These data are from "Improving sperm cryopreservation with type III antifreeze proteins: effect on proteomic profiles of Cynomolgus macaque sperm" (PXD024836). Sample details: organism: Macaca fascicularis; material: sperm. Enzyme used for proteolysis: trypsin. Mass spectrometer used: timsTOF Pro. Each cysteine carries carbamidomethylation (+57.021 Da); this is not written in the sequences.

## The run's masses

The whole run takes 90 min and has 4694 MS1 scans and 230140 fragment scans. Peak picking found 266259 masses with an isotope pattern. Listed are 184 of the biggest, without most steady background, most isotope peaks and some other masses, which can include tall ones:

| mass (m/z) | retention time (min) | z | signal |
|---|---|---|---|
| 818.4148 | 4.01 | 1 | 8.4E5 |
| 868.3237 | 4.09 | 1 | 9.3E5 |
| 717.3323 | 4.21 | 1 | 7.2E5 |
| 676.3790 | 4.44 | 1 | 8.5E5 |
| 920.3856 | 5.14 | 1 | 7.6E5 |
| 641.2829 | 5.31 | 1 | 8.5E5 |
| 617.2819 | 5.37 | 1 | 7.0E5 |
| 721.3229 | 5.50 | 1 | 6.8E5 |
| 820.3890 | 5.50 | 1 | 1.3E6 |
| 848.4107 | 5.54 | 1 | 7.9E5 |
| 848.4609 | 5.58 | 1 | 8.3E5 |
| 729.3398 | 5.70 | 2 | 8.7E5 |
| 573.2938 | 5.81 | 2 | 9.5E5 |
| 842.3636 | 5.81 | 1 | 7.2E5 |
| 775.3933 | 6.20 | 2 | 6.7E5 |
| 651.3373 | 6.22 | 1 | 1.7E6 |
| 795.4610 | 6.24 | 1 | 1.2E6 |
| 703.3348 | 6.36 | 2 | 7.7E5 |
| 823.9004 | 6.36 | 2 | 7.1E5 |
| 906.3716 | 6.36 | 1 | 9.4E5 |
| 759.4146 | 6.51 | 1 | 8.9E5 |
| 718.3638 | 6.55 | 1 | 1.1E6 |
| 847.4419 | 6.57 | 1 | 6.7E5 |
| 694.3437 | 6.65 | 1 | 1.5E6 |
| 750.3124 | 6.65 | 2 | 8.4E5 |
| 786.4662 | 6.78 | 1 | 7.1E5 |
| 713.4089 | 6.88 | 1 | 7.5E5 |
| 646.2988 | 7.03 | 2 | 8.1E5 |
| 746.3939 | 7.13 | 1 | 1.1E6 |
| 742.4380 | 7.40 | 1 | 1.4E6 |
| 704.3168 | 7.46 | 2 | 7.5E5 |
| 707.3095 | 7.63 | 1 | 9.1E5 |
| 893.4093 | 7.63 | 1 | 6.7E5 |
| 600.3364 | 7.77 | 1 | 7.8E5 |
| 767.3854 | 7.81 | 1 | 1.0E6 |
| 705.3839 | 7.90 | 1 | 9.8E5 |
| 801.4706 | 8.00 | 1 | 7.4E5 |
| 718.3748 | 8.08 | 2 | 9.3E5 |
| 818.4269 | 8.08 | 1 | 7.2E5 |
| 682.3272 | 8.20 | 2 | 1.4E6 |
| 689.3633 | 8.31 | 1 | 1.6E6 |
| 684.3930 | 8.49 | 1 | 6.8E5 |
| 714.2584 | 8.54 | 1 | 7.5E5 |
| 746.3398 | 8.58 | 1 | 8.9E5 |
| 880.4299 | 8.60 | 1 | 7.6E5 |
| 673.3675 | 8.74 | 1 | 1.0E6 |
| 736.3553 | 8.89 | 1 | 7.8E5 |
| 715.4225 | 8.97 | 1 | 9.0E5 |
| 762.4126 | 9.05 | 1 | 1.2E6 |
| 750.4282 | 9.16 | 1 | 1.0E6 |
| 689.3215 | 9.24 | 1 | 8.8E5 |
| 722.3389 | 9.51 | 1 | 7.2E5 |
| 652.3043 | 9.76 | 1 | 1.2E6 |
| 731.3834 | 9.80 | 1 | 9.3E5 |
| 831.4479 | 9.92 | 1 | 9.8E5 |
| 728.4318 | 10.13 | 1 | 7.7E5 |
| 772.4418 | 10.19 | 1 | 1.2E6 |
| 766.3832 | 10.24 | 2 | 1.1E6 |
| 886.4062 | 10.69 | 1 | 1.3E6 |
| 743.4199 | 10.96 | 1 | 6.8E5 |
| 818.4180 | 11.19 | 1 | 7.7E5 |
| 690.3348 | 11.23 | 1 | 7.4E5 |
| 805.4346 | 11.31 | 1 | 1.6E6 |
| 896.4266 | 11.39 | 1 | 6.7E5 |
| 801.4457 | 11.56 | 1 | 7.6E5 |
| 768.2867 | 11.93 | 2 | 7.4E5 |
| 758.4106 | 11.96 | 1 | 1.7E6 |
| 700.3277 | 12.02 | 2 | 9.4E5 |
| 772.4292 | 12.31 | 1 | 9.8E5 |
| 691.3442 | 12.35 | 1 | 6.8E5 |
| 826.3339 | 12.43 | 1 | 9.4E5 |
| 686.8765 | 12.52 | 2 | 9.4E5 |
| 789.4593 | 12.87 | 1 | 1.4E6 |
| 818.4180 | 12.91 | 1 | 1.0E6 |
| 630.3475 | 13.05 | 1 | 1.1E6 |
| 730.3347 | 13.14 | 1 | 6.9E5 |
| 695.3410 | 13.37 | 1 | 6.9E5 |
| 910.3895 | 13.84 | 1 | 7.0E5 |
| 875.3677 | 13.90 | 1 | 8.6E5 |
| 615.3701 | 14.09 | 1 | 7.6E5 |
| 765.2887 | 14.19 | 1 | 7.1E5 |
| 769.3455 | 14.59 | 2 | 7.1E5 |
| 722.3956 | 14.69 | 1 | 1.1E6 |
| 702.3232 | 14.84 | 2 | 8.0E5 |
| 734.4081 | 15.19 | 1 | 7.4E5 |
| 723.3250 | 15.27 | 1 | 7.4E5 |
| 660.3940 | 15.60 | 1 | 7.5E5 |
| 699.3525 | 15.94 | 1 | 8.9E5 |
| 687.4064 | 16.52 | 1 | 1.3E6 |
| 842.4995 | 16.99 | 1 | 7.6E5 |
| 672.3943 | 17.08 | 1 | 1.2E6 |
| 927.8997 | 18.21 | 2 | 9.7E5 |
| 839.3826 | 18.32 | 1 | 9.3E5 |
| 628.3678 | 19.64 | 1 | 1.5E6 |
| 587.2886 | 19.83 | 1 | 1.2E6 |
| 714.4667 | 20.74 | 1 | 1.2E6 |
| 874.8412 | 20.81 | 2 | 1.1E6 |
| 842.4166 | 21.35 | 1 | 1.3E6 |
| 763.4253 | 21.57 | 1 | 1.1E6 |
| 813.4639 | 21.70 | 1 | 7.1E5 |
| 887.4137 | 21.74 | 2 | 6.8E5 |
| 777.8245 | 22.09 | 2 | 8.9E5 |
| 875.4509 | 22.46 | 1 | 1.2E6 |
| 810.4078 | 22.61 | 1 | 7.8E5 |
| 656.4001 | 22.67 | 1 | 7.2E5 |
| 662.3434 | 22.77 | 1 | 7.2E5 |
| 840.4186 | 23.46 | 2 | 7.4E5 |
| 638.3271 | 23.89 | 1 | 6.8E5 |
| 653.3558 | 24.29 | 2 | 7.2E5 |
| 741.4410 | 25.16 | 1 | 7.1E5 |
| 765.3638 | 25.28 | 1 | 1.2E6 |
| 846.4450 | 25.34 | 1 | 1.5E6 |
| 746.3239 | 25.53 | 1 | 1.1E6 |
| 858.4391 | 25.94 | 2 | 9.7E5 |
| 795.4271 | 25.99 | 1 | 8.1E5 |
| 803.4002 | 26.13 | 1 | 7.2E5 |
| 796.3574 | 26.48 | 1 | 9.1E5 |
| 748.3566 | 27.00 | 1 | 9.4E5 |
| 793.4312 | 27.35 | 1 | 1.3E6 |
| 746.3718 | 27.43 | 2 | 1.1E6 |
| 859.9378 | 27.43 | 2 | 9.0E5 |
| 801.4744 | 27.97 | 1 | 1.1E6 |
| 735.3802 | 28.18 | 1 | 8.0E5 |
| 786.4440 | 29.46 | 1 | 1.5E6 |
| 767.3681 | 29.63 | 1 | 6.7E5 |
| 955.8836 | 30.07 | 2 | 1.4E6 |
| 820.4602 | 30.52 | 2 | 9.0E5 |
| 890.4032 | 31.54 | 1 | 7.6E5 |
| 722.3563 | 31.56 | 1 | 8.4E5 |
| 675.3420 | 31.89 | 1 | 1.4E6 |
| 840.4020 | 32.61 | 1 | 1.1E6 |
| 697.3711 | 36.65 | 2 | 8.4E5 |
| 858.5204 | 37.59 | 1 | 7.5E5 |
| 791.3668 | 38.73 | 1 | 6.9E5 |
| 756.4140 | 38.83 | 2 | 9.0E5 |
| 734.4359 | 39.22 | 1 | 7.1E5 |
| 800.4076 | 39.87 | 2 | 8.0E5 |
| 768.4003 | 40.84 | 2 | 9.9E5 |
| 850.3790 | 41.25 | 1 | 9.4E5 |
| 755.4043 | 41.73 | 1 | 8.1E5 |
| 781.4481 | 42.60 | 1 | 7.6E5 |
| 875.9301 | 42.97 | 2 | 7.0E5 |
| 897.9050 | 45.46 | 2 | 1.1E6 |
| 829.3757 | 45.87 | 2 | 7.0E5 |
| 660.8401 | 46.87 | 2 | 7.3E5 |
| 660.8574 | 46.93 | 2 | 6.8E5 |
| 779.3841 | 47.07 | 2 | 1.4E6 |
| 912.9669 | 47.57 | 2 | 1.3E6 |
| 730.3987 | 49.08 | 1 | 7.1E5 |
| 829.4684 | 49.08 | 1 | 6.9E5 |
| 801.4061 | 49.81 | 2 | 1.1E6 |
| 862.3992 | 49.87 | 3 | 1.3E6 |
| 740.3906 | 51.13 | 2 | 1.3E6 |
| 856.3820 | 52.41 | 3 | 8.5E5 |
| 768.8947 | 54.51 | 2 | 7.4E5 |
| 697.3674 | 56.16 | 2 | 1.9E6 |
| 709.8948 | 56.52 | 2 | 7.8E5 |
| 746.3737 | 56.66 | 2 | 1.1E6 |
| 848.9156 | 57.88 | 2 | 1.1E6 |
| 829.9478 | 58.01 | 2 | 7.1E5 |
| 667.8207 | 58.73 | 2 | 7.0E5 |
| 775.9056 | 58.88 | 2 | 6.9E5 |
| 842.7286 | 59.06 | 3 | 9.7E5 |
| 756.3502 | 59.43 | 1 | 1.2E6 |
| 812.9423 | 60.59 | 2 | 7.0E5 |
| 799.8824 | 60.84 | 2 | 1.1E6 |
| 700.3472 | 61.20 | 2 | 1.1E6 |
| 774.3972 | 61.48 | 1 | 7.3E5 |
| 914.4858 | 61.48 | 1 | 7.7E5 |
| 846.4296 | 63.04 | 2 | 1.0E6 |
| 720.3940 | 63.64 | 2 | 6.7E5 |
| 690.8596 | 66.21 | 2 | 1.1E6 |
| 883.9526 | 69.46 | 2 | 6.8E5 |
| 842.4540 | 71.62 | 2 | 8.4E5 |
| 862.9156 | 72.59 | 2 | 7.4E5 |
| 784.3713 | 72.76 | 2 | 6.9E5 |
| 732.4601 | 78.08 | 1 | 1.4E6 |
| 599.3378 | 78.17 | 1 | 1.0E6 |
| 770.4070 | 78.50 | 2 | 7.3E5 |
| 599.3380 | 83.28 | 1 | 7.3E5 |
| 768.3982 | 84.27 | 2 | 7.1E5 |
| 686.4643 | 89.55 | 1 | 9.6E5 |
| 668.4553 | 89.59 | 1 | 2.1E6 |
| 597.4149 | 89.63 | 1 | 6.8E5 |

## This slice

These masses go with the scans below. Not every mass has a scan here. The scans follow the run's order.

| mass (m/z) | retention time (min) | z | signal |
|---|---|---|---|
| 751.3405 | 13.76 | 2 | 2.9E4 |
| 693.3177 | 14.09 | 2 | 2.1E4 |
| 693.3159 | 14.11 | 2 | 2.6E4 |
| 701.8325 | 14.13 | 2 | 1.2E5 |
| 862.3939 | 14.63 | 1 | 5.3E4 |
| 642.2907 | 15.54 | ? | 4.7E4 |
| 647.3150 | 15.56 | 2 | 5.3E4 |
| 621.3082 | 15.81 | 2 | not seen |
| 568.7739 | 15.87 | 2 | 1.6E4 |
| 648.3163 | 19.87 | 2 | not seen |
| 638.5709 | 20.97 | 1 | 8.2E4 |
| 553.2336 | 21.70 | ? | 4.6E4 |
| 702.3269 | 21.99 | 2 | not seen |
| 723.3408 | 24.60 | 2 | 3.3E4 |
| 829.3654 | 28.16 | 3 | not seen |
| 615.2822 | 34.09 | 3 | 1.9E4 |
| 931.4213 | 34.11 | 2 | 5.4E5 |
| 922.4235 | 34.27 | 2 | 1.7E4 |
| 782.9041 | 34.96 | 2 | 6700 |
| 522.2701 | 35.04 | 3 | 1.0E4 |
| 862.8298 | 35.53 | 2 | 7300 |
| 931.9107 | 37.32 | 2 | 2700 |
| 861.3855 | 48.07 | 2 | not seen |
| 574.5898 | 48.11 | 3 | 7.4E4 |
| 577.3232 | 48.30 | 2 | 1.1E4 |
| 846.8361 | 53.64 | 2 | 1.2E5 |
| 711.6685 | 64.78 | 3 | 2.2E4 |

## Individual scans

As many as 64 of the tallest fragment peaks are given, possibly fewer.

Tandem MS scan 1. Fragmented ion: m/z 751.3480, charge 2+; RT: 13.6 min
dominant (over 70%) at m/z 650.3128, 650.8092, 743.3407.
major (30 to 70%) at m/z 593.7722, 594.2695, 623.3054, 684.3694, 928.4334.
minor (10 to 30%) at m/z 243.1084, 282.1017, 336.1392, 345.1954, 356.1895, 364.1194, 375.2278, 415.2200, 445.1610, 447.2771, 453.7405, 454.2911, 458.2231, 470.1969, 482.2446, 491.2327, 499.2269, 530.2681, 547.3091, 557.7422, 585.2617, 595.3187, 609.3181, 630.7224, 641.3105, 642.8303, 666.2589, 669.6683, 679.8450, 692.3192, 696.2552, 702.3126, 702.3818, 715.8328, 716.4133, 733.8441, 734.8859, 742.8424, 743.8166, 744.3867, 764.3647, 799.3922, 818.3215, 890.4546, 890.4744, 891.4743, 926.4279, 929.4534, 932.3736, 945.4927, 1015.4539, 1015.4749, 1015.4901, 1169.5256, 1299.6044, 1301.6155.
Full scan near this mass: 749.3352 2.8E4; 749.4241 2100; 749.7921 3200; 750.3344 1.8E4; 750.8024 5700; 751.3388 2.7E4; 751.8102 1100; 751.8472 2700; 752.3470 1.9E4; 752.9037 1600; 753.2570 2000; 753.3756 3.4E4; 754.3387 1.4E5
Peak identities:
m/z 650.8092: y12²⁺ isotope
m/z 650.3128: y12²⁺
m/z 594.2695: y11²⁺ isotope
m/z 593.7722: y11²⁺
m/z 684.3694: y6
m/z 928.4334: y8
m/z 799.3922: y7
m/z 547.3091: y5
m/z 1299.6044: y12
m/z 742.8424: precursor-NH3²⁺
m/z 641.3105: y12-H2O²⁺
m/z 375.2278: y3
m/z 585.2617: y11-NH3²⁺
m/z 1015.4749: y9
m/z 470.1969: b5-NH3
m/z 715.8328: y13²⁺
m/z 499.2269: y9-H2O²⁺
m/z 818.3215: b8
Rank 1: AMLGNSEDHTALSR (confident)

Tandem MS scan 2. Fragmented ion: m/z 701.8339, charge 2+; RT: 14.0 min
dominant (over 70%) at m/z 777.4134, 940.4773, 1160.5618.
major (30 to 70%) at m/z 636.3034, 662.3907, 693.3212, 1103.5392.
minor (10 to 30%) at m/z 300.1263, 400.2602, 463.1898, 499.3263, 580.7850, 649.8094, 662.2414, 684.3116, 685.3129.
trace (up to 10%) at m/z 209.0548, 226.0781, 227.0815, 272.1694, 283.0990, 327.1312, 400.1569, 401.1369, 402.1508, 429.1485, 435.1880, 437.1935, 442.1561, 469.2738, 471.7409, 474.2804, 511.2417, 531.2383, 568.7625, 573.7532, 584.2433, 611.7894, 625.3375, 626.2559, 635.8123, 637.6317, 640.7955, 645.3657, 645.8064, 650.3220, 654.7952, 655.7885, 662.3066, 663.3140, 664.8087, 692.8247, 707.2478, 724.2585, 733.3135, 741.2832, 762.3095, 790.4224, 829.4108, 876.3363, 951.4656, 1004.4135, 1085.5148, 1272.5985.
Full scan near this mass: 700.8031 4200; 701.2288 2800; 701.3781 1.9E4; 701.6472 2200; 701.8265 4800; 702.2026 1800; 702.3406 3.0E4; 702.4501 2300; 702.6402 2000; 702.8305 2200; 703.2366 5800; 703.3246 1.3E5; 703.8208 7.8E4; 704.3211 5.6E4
Peak identities:
m/z 940.4773: y7
m/z 1160.5618: y9
m/z 777.4134: y6
m/z 662.3907: y5
m/z 693.3212: precursor-NH3²⁺
m/z 636.3034: y10-NH3²⁺
m/z 1103.5392: y8
m/z 463.1898: b4
m/z 400.2602: y3
m/z 499.3263: y4
m/z 300.1263: b3
m/z 580.7850: y9²⁺
m/z 272.1694: y2
m/z 442.1561: internal-YYD
m/z 635.8123: y10-H2O²⁺
m/z 645.3657: y5-NH3
m/z 226.0781: b2-NH3
m/z 692.8247: precursor-H2O²⁺
m/z 283.0990: b3-NH3
m/z 741.2832: b6
m/z 1085.5148: y8-H2O
m/z 327.1312: internal-YY
m/z 626.2559: b5
m/z 724.2585: b6-NH3
Rank 1: NQGYYDYVKPR (confident)

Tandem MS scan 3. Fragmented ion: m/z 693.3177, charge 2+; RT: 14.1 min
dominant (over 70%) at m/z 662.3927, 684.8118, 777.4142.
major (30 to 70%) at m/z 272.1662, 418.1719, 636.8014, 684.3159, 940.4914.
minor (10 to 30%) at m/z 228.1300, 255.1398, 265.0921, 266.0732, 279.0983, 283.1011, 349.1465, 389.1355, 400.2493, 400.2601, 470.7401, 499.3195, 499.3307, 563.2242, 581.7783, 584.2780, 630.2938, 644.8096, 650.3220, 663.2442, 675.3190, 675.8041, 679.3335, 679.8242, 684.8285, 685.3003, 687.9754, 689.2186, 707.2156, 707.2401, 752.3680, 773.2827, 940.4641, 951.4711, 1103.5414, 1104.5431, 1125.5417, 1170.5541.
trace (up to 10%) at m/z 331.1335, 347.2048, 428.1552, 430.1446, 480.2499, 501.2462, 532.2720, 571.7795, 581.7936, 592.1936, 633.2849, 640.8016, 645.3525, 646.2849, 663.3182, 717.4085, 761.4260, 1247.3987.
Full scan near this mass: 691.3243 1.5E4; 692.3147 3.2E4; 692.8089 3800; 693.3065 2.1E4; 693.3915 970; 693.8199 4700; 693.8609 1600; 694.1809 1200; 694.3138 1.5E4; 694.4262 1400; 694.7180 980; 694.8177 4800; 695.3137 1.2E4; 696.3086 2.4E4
Against scan 2, this peptide measures about 17.03 Da lighter. Shared peaks include scan 2's y2, y3, y4, y5, y6, y7 and y8. Shifted by that mass: scan 2's b3 to 283.1011.
Peak identities:
m/z 662.3927: y5
m/z 777.4142: y6
m/z 684.8118: precursor-NH3²⁺
m/z 940.4914: y7
m/z 684.3159: precursor-H2O²⁺
m/z 272.1662: y2
m/z 499.3307: y4
m/z 283.1011: b3
m/z 400.2601: y3
m/z 1103.5414: y8
m/z 349.1465: internal-QGY
m/z 707.2401: b6-NH3
m/z 255.1398: y2-NH3
m/z 265.0921: b3-H2O
m/z 266.0732: b3-NH3
m/z 644.8096: y10²⁺
m/z 470.7401: y7²⁺
m/z 428.1552: b4-H2O
m/z 571.7795: y9-H2O²⁺
m/z 592.1936: b5-NH3
Rank 1: N(-17.03)QGYYDYVKPR (likely); NQ(-17.03)GYYDYVKPR (unlikely)
The fragments leave the site open.

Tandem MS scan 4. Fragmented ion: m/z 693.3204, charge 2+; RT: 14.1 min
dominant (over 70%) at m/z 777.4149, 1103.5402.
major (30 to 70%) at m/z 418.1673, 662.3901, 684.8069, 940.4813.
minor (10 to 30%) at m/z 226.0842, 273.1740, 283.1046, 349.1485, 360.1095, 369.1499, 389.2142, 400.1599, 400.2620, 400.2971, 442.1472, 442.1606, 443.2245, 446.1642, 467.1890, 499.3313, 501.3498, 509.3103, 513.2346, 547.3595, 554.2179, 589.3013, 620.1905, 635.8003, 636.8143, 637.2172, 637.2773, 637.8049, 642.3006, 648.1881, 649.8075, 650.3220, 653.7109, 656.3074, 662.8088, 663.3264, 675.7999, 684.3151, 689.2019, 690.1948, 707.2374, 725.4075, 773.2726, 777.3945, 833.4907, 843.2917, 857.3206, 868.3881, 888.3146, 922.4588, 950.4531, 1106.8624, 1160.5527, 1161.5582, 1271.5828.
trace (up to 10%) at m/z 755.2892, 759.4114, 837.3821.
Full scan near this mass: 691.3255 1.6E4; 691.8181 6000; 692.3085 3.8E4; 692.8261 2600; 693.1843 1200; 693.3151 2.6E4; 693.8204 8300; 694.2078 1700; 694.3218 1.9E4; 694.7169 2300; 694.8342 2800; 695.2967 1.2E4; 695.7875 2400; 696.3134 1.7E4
Peak identities:
m/z 777.4149: y6
m/z 1103.5402: y8
m/z 940.4813: y7
m/z 684.8069: precursor-NH3²⁺
m/z 662.3901: y5
m/z 418.1673: a4
m/z 635.8003: y10-H2O²⁺
m/z 446.1642: b4
m/z 707.2374: b6-NH3
m/z 283.1046: b3
m/z 499.3313: y4
m/z 349.1485: internal-QGY
m/z 684.3151: precursor-H2O²⁺
m/z 389.2142: y6²⁺
m/z 1161.5582: y9 isotope
m/z 442.1606: internal-YYD
m/z 1271.5828: y10-NH3
m/z 922.4588: y7-H2O
m/z 1160.5527: y9
m/z 400.2620: y3
m/z 226.0842: b2
m/z 759.4114: y6-H2O
Rank 1: N(-17.03)QGYYDYVKPR (possible); NQ(-17.03)GYYDYVKPR (unlikely)
The fragments leave the site open.

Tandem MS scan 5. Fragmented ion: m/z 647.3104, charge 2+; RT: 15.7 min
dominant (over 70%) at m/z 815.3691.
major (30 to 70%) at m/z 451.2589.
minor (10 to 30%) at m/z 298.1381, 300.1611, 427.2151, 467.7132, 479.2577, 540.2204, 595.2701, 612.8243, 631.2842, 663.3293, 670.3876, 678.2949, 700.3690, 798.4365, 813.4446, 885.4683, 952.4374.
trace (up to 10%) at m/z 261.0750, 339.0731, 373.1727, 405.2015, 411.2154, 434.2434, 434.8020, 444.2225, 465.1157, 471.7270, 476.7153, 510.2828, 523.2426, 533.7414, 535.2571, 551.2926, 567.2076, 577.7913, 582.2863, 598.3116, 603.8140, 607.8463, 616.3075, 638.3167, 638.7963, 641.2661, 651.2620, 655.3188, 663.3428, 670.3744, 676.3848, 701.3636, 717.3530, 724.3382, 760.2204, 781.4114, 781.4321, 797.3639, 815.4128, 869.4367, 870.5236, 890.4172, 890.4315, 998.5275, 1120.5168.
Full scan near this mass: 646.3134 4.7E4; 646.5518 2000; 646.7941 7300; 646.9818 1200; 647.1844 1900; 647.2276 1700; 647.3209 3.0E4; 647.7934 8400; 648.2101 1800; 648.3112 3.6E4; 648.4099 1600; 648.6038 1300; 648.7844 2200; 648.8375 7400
Peak identities:
m/z 815.3691: y7
m/z 631.2842: y5
m/z 467.7132: y8-H2O²⁺
m/z 952.4374: y8
m/z 479.2577: b4
m/z 797.3639: y7-H2O
m/z 476.7153: y8²⁺
m/z 638.3167: precursor-H2O²⁺
m/z 663.3428: b6
m/z 638.7963: precursor-NH3²⁺
m/z 405.2015: y3
Rank 1: DLLHPSPEEEK (possible)

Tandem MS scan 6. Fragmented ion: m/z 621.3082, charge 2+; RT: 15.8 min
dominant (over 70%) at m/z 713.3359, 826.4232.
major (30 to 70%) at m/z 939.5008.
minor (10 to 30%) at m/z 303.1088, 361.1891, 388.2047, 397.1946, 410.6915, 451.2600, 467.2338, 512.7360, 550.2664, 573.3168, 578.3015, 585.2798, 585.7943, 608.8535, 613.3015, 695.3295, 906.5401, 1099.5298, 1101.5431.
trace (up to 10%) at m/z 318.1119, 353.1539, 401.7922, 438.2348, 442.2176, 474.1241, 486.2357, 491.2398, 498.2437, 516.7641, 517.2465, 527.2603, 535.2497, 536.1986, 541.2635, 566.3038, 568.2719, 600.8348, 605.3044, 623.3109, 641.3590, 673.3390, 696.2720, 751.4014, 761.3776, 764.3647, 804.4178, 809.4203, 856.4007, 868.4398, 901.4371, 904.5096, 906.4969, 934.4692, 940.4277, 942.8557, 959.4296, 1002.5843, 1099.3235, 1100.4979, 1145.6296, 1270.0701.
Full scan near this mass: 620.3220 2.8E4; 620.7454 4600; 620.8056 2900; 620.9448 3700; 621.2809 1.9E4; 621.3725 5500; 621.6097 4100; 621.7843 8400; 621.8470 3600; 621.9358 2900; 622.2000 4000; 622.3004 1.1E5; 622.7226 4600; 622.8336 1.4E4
Peak identities:
m/z 826.4232: y6
m/z 713.3359: y5
m/z 939.5008: y7
m/z 361.1891: y2
m/z 585.2798: y4
m/z 550.2664: y8²⁺
m/z 695.3295: y5-H2O
m/z 303.1088: b3
m/z 1099.5298: y8
m/z 585.7943: y9²⁺
m/z 498.2437: y3
m/z 353.1539: internal-QSH
m/z 541.2635: y8-H2O²⁺
Rank 1: AACIIQSHWR (confident)

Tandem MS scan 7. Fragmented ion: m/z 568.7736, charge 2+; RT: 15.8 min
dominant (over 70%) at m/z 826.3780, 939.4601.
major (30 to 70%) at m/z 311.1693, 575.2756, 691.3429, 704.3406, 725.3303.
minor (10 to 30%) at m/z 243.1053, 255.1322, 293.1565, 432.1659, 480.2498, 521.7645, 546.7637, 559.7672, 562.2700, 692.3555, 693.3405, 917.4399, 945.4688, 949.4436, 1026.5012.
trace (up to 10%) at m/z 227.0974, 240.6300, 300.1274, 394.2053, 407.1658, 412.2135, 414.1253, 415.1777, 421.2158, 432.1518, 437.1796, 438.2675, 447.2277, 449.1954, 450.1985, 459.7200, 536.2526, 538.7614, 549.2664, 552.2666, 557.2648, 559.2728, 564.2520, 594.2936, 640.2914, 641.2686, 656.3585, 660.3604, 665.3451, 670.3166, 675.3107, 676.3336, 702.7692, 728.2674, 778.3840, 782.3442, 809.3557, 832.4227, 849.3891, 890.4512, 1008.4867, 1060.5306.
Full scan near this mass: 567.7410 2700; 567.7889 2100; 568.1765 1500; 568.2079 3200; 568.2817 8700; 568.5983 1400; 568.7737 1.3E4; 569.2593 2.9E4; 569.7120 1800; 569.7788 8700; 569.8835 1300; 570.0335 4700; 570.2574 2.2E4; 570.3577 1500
Peak identities:
m/z 826.3780: y6
m/z 939.4601: y7
m/z 725.3303: y5
m/z 311.1693: b3
m/z 575.2756: b5
m/z 562.2700: y4
m/z 559.7672: precursor-H2O²⁺
m/z 432.1659: y3-NH3
m/z 293.1565: b3-H2O
m/z 394.2053: b4-H2O
m/z 557.2648: b5-H2O
m/z 1008.4867: y8
m/z 437.1796: internal-YLC
m/z 412.2135: b4
m/z 809.3557: y6-NH3
Rank 1: QS(-18.01)ITYLCNR (probable)

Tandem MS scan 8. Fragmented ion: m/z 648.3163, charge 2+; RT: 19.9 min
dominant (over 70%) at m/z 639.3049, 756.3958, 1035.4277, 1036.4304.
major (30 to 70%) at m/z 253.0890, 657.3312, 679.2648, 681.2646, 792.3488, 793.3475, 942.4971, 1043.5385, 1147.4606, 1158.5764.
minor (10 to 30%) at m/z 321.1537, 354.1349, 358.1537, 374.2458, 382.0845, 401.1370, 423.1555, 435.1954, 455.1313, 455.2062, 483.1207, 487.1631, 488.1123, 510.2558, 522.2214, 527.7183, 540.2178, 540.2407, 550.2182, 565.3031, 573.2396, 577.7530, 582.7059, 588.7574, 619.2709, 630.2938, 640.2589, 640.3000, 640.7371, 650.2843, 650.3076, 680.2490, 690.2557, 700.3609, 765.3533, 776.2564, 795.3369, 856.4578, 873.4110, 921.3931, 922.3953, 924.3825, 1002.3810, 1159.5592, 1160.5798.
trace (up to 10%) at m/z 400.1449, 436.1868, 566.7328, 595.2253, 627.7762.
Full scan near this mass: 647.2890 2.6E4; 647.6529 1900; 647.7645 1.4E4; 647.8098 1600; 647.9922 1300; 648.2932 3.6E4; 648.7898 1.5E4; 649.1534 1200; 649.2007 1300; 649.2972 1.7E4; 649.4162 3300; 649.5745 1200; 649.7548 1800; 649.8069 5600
Peak identities:
m/z 639.3049: b6
m/z 756.3958: y6
m/z 1043.5385: y9
m/z 253.0890: b2
m/z 1158.5764: y10
m/z 657.3312: y5
m/z 942.4971: y8
m/z 540.2407: b5
m/z 640.3000: y5-NH3
m/z 522.2214: b5-H2O
m/z 423.1555: b4-H2O
m/z 321.1537: y2-NH3
m/z 510.2558: y4
m/z 354.1349: b3
Rank 1: HDTSVVFTAYR (confident)
Looks chimeric with: MQNELEDMER [z=2] - y3 435.1954, y5 679.2648, y6 792.3488, y7 921.3931, y8 1035.4277

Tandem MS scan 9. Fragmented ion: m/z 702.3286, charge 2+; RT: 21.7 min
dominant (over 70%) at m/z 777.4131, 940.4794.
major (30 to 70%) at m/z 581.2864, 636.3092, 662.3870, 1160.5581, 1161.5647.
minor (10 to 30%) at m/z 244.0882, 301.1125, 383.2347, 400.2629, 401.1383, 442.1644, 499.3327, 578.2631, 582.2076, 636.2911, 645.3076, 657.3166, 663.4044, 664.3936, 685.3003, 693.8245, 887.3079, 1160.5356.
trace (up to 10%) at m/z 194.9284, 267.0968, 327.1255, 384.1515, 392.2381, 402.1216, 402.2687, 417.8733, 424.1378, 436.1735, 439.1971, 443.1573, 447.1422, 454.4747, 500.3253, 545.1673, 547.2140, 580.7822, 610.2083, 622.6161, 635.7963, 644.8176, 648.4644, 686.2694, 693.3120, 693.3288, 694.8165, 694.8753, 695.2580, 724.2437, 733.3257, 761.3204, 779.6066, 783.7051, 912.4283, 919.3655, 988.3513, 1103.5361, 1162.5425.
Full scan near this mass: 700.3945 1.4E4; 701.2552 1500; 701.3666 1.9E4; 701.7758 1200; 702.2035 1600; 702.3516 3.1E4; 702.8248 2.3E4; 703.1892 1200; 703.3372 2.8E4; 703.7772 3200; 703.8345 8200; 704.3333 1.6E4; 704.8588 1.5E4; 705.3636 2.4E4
Peak identities:
m/z 777.4131: y6
m/z 940.4794: y7
m/z 1161.5647: y9 isotope
m/z 1160.5581: y9
m/z 662.3870: y5
m/z 636.3092: y10-H2O²⁺
m/z 499.3327: y4
m/z 400.2629: y3
m/z 383.2347: y3-NH3
m/z 693.8245: precursor-NH3²⁺
m/z 887.3079: b7-H2O
m/z 301.1125: b3
m/z 244.0882: b2
m/z 645.3076: y10²⁺
m/z 1103.5361: y8
m/z 724.2437: b6-H2O
m/z 610.2083: b5-NH3
m/z 447.1422: b4-NH3
m/z 580.7822: y9²⁺
m/z 693.3288: precursor-H2O²⁺
m/z 384.1515: internal-GYY
Rank 1: NQ(+0.98)GYYDYVKPR (possible); N(+0.98)QGYYDYVKPR (possible)
The fragments leave the site open.

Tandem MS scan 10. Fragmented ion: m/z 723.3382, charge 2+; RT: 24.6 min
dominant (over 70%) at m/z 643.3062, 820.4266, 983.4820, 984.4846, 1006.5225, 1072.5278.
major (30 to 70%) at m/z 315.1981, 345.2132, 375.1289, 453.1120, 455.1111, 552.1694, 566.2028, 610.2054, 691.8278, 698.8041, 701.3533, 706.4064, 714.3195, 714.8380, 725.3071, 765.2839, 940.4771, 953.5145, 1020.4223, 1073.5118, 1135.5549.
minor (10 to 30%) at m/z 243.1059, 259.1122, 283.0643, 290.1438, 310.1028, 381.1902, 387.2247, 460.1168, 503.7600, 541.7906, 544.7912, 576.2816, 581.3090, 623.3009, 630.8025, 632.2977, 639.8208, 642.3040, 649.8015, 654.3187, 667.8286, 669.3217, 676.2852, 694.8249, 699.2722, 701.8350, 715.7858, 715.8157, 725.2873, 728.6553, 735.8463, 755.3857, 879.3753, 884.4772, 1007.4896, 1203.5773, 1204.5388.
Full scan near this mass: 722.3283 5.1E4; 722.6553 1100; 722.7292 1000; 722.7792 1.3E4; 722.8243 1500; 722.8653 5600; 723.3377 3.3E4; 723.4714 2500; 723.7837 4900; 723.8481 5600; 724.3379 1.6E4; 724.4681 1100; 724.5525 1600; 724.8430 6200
Peak identities: no ion series assigned
Rank 1: not identified

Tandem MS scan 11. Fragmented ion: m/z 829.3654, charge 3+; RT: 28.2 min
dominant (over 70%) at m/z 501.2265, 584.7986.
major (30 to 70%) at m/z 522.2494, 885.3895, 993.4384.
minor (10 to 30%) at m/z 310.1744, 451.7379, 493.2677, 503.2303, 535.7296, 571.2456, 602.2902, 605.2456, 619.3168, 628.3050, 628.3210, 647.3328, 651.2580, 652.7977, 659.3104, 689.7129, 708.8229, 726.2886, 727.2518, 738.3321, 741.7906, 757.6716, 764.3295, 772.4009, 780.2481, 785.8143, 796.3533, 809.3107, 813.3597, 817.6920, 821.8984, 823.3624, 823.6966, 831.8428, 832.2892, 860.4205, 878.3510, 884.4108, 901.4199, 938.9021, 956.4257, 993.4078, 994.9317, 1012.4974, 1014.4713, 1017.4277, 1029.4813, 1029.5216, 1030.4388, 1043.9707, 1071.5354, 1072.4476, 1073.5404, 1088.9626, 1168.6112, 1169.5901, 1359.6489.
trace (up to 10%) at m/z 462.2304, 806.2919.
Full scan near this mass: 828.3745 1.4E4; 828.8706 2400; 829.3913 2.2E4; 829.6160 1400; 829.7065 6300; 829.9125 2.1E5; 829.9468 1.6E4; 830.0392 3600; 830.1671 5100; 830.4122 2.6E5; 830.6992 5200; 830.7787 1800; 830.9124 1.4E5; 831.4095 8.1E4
Peak identities:
m/z 584.7986: y10²⁺
m/z 501.2265: b5
m/z 993.4384: y18²⁺
m/z 522.2494: y4
m/z 885.3895: b9
m/z 823.6966: precursor-NH3³⁺
m/z 1043.9707: y19²⁺
m/z 956.4257: b10
m/z 310.1744: y2
m/z 901.4199: y16²⁺
m/z 628.3210: y11²⁺
m/z 738.3321: b8-H2O
m/z 823.3624: precursor-H2O³⁺
m/z 1071.5354: y9
m/z 1088.9626: b21²⁺
m/z 619.3168: y11-H2O²⁺
m/z 659.3104: y5
m/z 1168.6112: y10
m/z 772.4009: y6
m/z 884.4108: y7-NH3
Rank 1: TPSNTPSAEADCSPGLELHPDYK (confident)

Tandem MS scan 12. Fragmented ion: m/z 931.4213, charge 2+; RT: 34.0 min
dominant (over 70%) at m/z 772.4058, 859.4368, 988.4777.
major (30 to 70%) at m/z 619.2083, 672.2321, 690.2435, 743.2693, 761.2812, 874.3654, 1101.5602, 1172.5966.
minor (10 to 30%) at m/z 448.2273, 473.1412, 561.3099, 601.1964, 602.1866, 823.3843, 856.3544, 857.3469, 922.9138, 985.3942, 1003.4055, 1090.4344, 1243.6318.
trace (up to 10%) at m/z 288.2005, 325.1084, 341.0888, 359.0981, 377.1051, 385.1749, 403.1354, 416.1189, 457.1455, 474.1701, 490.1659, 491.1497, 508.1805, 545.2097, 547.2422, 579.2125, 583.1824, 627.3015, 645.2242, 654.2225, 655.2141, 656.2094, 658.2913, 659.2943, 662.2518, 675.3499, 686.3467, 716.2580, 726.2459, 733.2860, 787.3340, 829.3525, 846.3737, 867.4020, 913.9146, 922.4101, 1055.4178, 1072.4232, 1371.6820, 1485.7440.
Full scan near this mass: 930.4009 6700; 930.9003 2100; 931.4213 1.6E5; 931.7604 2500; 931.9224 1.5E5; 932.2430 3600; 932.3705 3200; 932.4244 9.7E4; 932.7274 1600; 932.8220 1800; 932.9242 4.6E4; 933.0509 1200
Peak identities:
m/z 859.4368: y7
m/z 988.4777: y8
m/z 772.4058: y6
m/z 761.2812: b8
m/z 1101.5602: y9
m/z 672.2321: b7-H2O
m/z 690.2435: b7
m/z 874.3654: b9
m/z 743.2693: b8-H2O
m/z 1172.5966: y10
m/z 619.2083: b6
m/z 1243.6318: y11
m/z 448.2273: y3
m/z 601.1964: b6-H2O
m/z 1003.4055: b10
m/z 856.3544: b9-H2O
m/z 1090.4344: b11
m/z 922.9138: precursor-NH3²⁺
m/z 823.3843: y15²⁺
m/z 602.1866: b6-NH3
m/z 473.1412: b5-H2O
m/z 561.3099: y4
m/z 985.3942: b10-H2O
m/z 288.2005: y2
m/z 922.4101: precursor-H2O²⁺
m/z 733.2860: a8
m/z 359.0981: b3-H2O
m/z 403.1354: internal-CGGQ
m/z 491.1497: b5
m/z 1072.4232: b11-H2O
m/z 377.1051: b3
m/z 846.3737: a9
m/z 416.1189: b4-H2O
m/z 1371.6820: y12
m/z 675.3499: y5
m/z 662.2518: a7
m/z 1485.7440: y14
m/z 686.3467: y12²⁺
Rank 1: ESCGGQAAIESPNLCLR (confident)

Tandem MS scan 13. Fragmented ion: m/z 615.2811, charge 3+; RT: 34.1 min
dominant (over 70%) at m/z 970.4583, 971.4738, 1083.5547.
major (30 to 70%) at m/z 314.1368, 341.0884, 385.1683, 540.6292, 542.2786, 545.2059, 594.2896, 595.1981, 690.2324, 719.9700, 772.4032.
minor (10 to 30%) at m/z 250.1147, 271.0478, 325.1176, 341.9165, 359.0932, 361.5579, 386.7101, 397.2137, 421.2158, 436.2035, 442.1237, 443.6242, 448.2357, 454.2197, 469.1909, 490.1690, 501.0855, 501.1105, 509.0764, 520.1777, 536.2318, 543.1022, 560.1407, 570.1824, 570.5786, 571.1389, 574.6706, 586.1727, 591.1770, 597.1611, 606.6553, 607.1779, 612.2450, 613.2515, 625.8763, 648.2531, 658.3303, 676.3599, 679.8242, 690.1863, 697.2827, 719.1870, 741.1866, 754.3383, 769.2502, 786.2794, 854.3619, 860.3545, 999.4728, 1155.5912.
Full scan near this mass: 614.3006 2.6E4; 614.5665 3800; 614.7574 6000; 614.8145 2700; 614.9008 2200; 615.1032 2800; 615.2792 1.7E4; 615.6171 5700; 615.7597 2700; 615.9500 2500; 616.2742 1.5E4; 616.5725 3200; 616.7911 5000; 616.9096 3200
Peak identities:
m/z 970.4583: y8
m/z 1083.5547: y9
m/z 772.4032: y6
m/z 542.2786: y9²⁺
m/z 690.2324: b7
m/z 658.3303: y5-NH3
m/z 359.0932: b3-H2O
m/z 386.7101: y6²⁺
m/z 448.2357: y3
m/z 421.2158: y7²⁺
Rank 1: ESCGGQAAIES(-18.01)PNLCLR (unlikely)

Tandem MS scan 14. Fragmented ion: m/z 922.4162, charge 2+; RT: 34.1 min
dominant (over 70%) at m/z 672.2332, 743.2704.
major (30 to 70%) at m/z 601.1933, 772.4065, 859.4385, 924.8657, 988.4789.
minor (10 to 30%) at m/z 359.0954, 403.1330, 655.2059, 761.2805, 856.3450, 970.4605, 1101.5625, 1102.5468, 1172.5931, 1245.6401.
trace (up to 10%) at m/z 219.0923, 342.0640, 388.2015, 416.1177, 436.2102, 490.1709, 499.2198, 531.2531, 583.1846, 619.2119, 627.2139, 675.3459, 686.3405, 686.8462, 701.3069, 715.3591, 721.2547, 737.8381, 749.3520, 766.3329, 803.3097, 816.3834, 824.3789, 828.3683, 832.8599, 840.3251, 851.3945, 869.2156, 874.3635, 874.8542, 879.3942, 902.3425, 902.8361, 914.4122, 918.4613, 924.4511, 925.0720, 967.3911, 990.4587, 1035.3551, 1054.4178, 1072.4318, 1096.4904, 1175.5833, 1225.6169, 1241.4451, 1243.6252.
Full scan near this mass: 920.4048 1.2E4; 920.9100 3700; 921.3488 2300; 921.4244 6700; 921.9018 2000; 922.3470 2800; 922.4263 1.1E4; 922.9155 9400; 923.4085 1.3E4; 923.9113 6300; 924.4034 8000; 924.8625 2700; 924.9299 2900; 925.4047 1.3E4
Compared with scan 12, this peptide measures about 18.01 Da lighter. Shared peaks include scan 12's y5, y6, y7, y8, y9, y10, y11 and y12²⁺. Shifted by that mass: that scan's b3 to 359.0954, b6 to 601.1933, b7 to 672.2332, b8 to 743.2704, b9 to 856.3450.
Peak identities:
m/z 672.2332: b7
m/z 743.2704: b8
m/z 859.4385: y7
m/z 988.4789: y8
m/z 772.4065: y6
m/z 601.1933: b6
m/z 970.4605: y8-H2O
m/z 1101.5625: y9
m/z 655.2059: b7-NH3
m/z 1172.5931: y10
m/z 403.1330: internal-CGGQ
m/z 856.3450: b9
m/z 359.0954: b3
m/z 416.1177: b4
m/z 675.3459: y5
m/z 583.1846: b6-H2O
m/z 1243.6252: y11
m/z 1072.4318: b11
m/z 967.3911: b10-H2O
m/z 686.8462: y12²⁺ isotope
m/z 686.3405: y12²⁺
m/z 1225.6169: y11-H2O
m/z 1054.4178: b11-H2O
Rank 1: (-18.01)-ESCGGQAAIESPNLCLR (likely)

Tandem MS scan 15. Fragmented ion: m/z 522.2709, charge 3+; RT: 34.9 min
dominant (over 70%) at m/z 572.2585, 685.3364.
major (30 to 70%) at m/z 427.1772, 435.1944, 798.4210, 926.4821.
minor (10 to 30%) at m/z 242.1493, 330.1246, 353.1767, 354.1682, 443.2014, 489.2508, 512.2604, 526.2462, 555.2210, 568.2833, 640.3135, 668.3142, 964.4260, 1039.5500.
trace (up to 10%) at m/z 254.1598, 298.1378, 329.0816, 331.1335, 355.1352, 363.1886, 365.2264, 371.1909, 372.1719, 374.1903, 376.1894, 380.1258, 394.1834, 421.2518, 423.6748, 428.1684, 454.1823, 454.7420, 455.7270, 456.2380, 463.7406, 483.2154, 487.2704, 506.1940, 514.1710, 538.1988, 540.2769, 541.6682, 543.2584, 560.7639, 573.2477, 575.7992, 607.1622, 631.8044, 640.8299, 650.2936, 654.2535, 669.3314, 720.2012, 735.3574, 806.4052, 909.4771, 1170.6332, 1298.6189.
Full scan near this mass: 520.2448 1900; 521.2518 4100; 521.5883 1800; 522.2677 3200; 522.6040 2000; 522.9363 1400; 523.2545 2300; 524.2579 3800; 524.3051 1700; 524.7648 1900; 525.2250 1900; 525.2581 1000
Peak identities:
m/z 572.2585: y4
m/z 685.3364: y5
m/z 798.4210: y6
m/z 427.1772: internal-PAEE
m/z 926.4821: y7
m/z 435.1944: y3
m/z 668.3142: y5-NH3
m/z 353.1767: internal-EIQ-H2O
m/z 489.2508: y12³⁺
m/z 640.3135: y10-H2O²⁺
m/z 330.1246: internal-AEE
m/z 555.2210: y4-NH3
m/z 242.1493: internal-IQ
m/z 526.2462: b5
m/z 1039.5500: y8
m/z 298.1378: internal-PAE
m/z 454.7420: y7-H2O²⁺
m/z 371.1909: internal-EIQ
m/z 575.7992: y9-H2O²⁺
m/z 640.8299: y10-NH3²⁺
m/z 372.1719: internal-EEI
m/z 463.7406: y7²⁺
Rank 1: VPAEEIQIIHMER (confident)

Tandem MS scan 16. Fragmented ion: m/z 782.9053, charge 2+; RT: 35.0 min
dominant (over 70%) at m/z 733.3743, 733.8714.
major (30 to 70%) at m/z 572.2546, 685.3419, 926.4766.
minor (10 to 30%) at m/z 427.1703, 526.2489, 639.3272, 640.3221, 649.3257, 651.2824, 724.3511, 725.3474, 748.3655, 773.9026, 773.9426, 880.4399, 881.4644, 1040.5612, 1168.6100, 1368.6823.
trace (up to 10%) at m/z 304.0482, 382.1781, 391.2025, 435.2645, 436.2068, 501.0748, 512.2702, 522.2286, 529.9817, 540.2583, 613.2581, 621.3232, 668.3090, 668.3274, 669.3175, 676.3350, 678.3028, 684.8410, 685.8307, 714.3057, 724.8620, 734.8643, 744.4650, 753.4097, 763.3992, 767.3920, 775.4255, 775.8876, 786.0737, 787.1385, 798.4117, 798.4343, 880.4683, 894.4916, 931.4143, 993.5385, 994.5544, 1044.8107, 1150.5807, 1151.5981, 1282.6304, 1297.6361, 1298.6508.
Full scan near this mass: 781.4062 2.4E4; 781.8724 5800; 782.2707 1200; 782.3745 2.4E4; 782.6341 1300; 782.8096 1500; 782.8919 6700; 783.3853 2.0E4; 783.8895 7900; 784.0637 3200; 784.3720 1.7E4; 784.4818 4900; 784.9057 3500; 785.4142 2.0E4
The same neutral mass as scan 15, in a different charge state and at about the same time. Recurring here: scan 15's b5, y4, y5, y6 and y7.
Peak identities:
m/z 733.8714: y12²⁺ isotope
m/z 733.3743: y12²⁺
m/z 685.3419: y5
m/z 926.4766: y7
m/z 572.2546: y4
m/z 1168.6100: y9
m/z 526.2489: b5
m/z 639.3272: b6
m/z 773.9026: precursor-H2O²⁺
m/z 1368.6823: y11
m/z 649.3257: y10²⁺
m/z 724.3511: y12-H2O²⁺
m/z 640.3221: y10-H2O²⁺
m/z 676.3350: y11-NH3²⁺
m/z 767.3920: b7
m/z 684.8410: y11²⁺
m/z 540.2583: internal-PAEEI
m/z 1298.6508: y10 isotope
m/z 724.8620: y12-NH3²⁺
m/z 621.3232: b6-H2O
m/z 1297.6361: y10
m/z 1150.5807: y9-H2O
m/z 993.5385: b9
m/z 880.4683: b8
m/z 668.3274: y5-NH3
m/z 1151.5981: y9-NH3
m/z 798.4343: y6
m/z 391.2025: y6-NH3²⁺
Rank 1: VPAEEIQIIHMER (confident)

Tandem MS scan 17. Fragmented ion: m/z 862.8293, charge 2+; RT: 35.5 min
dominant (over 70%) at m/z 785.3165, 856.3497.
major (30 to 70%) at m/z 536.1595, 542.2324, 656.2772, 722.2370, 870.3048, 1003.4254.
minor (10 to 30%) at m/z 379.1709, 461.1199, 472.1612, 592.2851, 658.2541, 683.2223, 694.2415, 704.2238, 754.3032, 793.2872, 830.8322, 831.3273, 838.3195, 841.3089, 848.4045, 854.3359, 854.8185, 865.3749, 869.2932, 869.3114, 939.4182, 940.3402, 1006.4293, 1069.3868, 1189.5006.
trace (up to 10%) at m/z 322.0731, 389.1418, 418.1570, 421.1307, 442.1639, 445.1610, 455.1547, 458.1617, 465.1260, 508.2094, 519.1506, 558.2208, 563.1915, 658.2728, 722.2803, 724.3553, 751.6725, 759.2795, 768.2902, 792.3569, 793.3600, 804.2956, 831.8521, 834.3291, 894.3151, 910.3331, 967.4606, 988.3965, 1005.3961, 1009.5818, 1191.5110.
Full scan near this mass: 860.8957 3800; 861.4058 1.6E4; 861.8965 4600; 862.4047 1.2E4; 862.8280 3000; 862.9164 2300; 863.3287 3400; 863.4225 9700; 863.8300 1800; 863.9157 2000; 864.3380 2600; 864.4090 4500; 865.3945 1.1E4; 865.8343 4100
Peak identities:
m/z 856.3497: y7
m/z 785.3165: y6
m/z 1003.4254: y8
m/z 722.2370: b6
m/z 542.2324: y4
m/z 536.1595: b5
m/z 656.2772: y5
m/z 694.2415: a6
m/z 831.3273: precursor-CH4SO²⁺ isotope
m/z 939.4182: y8-CH4SO
m/z 841.3089: a7
m/z 1189.5006: y9
m/z 830.8322: precursor-CH4SO²⁺
m/z 940.3402: b8
m/z 379.1709: y3
m/z 704.2238: b6-H2O
m/z 869.3114: b7
m/z 1069.3868: b9
m/z 472.1612: b5-CH4SO
m/z 768.2902: y6-NH3
m/z 465.1260: internal-M(+15.99)DSD
m/z 389.1418: internal-SDW
m/z 421.1307: b4
m/z 792.3569: y7-CH4SO
Rank 1: AM(+15.99)DSDWFAENYM(+15.99)GR (confident)

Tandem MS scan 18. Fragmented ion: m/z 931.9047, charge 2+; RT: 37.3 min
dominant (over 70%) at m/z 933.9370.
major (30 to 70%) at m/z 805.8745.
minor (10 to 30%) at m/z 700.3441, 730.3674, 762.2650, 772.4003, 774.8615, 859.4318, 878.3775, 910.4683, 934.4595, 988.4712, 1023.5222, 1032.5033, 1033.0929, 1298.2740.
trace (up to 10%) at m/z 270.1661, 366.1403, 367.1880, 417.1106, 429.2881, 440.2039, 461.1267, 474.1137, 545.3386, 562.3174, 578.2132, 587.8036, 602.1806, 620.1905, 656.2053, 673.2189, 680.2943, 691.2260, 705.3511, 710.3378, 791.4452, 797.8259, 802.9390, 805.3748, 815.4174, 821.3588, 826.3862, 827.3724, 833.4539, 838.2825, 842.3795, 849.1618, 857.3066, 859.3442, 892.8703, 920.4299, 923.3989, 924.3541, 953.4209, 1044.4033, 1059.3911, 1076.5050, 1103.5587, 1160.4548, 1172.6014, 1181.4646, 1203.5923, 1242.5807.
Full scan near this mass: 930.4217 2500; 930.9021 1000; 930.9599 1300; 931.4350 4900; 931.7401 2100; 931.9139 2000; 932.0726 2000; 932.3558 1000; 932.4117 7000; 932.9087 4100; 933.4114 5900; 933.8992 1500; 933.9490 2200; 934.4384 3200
Against scan 12, this peptide measures about 0.97 Da heavier. The peaks in common include that scan's y6, y7, y8 and y10. Shifted by that mass: scan 12's b7 to 691.2260, b8 to 762.2650.
Peak identities:
m/z 762.2650: b8
m/z 859.4318: y7
m/z 988.4712: y8
m/z 772.4003: y6
m/z 602.1806: b6-H2O
m/z 923.3989: precursor-NH3²⁺
m/z 673.2189: b7-H2O
m/z 691.2260: b7
m/z 1172.6014: y10
m/z 620.1905: b6
Rank 1: ESCGGQ(+0.98)AAIESPNLCLR (likely)

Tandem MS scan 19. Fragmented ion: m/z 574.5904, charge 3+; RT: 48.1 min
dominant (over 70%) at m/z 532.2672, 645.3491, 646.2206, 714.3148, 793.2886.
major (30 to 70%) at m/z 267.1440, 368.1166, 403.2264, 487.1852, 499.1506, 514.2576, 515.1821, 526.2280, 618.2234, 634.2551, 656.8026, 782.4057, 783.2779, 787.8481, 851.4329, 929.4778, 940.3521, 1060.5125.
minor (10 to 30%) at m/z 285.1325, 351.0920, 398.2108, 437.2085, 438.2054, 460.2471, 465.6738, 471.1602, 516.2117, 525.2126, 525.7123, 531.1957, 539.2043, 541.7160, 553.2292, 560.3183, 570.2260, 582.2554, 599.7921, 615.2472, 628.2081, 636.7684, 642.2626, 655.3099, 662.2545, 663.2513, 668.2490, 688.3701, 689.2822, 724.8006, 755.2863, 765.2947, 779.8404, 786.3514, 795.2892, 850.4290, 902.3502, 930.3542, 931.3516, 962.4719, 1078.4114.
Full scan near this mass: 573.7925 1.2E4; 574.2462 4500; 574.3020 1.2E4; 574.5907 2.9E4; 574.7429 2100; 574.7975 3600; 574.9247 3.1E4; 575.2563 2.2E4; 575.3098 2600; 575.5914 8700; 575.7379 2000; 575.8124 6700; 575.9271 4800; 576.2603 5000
Peak identities:
m/z 714.3148: y12²⁺
m/z 793.2886: b6
m/z 532.2672: y5
m/z 645.3491: y6
m/z 368.1166: internal-DDH
m/z 929.4778: y8
m/z 787.8481: y13²⁺
m/z 782.4057: y7
m/z 267.1440: a2
m/z 515.1821: internal-FDDH
m/z 403.2264: y4
m/z 940.3521: b7
m/z 1060.5125: y9
m/z 656.8026: y11²⁺
m/z 634.2551: a5
m/z 514.2576: y5-H2O
m/z 285.1325: internal-FH
m/z 437.2085: internal-HIEG
m/z 765.2947: a6
m/z 553.2292: internal-HMFH
m/z 531.1957: internal-DHMF
m/z 438.2054: y11³⁺
m/z 662.2545: b5
Rank 1: FFDDHMFHIEGAQK (confident)

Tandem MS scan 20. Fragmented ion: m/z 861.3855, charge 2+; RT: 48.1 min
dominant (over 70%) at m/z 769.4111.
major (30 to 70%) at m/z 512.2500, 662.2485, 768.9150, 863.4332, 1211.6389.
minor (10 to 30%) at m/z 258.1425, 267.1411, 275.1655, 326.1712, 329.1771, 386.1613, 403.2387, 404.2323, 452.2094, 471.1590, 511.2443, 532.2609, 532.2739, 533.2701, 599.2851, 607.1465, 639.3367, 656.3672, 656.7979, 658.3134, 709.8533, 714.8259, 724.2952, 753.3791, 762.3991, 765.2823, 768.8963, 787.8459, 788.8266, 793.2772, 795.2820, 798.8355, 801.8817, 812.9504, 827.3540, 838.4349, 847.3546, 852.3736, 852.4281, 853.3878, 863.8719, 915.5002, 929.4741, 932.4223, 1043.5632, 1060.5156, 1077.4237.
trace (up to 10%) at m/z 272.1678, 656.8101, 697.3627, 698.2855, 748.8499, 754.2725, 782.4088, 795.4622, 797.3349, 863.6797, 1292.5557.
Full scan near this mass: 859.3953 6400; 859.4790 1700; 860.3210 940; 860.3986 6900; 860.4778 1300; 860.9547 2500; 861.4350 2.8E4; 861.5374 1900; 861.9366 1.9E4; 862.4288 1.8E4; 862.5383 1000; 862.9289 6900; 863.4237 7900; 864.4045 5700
Same neutral mass as scan 19, at another charge and at about the same time. Recurring here: scan 19's b5, b6, y5, y7, y8, y9, y11²⁺ and y13²⁺.
Peak identities:
m/z 662.2485: b5
m/z 599.2851: y10²⁺
m/z 787.8459: y13²⁺
m/z 852.3736: precursor-H2O²⁺
m/z 532.2739: y5
m/z 1060.5156: y9
m/z 1077.4237: b8
m/z 793.2772: b6
m/z 929.4741: y8
m/z 258.1425: y2-NH3
m/z 329.1771: y3-NH3
m/z 275.1655: y2
m/z 724.2952: b12²⁺
m/z 386.1613: internal-EGAQ
m/z 782.4088: y7
m/z 656.8101: y11²⁺
Rank 1: FFDDHMFHIEGAQK (confident)

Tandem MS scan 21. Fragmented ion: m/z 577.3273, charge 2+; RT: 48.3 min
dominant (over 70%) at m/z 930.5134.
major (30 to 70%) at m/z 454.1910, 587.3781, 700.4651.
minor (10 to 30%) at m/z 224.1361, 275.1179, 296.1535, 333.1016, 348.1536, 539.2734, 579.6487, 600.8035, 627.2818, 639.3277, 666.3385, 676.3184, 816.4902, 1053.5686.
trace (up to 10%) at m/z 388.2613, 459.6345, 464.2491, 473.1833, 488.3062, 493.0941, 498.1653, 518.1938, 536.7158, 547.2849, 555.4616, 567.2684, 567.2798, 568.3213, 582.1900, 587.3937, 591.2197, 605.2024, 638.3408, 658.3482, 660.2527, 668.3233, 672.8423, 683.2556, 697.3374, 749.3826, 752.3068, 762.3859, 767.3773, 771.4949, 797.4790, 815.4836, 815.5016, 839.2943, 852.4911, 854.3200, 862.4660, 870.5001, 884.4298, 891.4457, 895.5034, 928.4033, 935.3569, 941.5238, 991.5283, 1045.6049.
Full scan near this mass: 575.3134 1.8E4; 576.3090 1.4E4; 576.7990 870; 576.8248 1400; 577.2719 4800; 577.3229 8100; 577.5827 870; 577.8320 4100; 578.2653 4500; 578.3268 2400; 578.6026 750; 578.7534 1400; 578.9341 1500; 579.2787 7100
Peak identities: no ion series assigned
Rank 1: unidentified

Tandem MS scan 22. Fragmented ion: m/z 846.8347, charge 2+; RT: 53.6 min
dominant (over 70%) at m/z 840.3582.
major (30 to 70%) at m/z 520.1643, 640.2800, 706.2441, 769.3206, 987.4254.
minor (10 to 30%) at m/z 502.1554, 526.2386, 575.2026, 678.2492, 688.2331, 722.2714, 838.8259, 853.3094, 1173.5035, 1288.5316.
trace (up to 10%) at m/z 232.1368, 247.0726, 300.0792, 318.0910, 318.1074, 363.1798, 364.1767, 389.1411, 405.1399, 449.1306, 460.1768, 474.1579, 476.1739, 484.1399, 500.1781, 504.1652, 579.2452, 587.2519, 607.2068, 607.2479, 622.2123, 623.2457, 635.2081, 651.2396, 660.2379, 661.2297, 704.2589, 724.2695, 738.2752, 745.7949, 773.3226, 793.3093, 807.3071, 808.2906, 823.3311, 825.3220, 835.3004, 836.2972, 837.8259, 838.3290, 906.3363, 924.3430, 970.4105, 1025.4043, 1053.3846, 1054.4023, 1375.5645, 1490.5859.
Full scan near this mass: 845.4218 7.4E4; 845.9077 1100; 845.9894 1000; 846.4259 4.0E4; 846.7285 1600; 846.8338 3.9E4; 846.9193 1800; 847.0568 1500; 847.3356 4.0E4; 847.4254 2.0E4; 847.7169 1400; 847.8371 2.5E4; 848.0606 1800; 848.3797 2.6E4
Peak identities:
m/z 840.3582: y7
m/z 987.4254: y8
m/z 769.3206: y6
m/z 520.1643: b5
m/z 640.2800: y5
m/z 706.2441: b6
m/z 1173.5035: y9
m/z 853.3094: b7
m/z 678.2492: a6
m/z 526.2386: y4
m/z 502.1554: b5-H2O
m/z 688.2331: b6-H2O
m/z 1288.5316: y10
m/z 838.8259: precursor-NH3²⁺ isotope
m/z 924.3430: b8
m/z 363.1798: y3
m/z 318.1074: b3
m/z 838.3290: precursor-NH3²⁺
m/z 1490.5859: y12
m/z 504.1652: internal-DSDW
m/z 823.3311: y7-NH3
m/z 1375.5645: y11
m/z 1053.3846: b9
m/z 405.1399: b4
m/z 232.1368: y2
m/z 389.1411: internal-SDW
m/z 745.7949: y12²⁺
m/z 449.1306: internal-MDSD
m/z 837.8259: precursor-H2O²⁺
m/z 906.3363: b8-H2O
m/z 835.3004: b7-H2O
m/z 587.2519: y9²⁺
m/z 247.0726: internal-MD
m/z 300.0792: internal-DSD-H2O
m/z 318.0910: internal-DSD
Rank 1: AMDSDWFAENYMGR (confident)

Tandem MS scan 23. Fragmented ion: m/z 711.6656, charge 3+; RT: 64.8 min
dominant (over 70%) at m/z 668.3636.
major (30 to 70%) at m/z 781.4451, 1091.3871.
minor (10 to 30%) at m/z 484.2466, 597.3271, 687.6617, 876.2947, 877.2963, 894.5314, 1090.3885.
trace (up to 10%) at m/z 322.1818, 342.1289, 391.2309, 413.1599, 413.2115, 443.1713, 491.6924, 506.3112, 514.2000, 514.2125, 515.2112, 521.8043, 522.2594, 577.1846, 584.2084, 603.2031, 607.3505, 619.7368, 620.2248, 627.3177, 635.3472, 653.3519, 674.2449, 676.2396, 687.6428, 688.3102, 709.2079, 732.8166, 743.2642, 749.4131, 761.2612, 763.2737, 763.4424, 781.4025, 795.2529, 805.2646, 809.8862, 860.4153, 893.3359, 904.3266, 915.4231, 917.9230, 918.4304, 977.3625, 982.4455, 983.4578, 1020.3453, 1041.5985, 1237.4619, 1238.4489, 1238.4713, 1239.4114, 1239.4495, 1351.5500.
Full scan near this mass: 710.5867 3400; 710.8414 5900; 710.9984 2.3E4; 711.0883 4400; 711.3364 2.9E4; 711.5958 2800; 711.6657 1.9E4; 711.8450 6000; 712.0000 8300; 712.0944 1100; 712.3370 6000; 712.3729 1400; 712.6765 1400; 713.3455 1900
Peak identities:
m/z 668.3636: y6
m/z 781.4451: y7
m/z 597.3271: y5
m/z 484.2466: y4
m/z 894.5314: y8
m/z 413.2115: y3
m/z 1239.4495: b11
m/z 1041.5985: y9
m/z 391.2309: y7²⁺
m/z 763.4424: y7-H2O
m/z 322.1818: internal-LAH
m/z 977.3625: b9
Rank 1: VPEGTCSDMDFLIALAHEK (probable)

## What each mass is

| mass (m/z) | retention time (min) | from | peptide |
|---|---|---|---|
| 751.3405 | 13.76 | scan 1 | AMLGNSEDHTALSR |
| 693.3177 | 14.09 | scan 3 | N(-17.03)QGYYDYVKPR (uncertain) |
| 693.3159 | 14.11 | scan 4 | N(-17.03)QGYYDYVKPR (only a guess) |
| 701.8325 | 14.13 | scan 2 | NQGYYDYVKPR |
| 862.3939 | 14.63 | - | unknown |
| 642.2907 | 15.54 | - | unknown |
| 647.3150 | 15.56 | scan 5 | DLLHPSPEEEK (only a guess) |
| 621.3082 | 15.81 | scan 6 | AACIIQSHWR |
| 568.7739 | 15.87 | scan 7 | QS(-18.01)ITYLCNR |
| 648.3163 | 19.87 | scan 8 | HDTSVVFTAYR |
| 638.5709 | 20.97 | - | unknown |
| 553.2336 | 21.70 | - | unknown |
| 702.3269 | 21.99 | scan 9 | NQ(+0.98)GYYDYVKPR (site uncertain) |
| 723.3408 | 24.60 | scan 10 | unknown |
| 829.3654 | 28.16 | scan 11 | TPSNTPSAEADCSPGLELHPDYK |
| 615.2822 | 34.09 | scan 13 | ESCGGQAAIES(-18.01)PNLCLR (only a guess) |
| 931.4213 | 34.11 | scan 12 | ESCGGQAAIESPNLCLR |
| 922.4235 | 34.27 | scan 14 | (-18.01)-ESCGGQAAIESPNLCLR (uncertain) |
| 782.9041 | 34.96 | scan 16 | VPAEEIQIIHMER |
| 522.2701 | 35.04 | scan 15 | VPAEEIQIIHMER |
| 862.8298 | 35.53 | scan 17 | AM(+15.99)DSDWFAENYM(+15.99)GR |
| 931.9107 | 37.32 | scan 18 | ESCGGQ(+0.98)AAIESPNLCLR (uncertain) |
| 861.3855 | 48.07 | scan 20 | FFDDHMFHIEGAQK |
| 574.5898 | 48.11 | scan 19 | FFDDHMFHIEGAQK |
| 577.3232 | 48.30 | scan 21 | unknown |
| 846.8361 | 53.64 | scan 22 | AMDSDWFAENYMGR |
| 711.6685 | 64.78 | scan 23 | VPEGTCSDMDFLIALAHEK |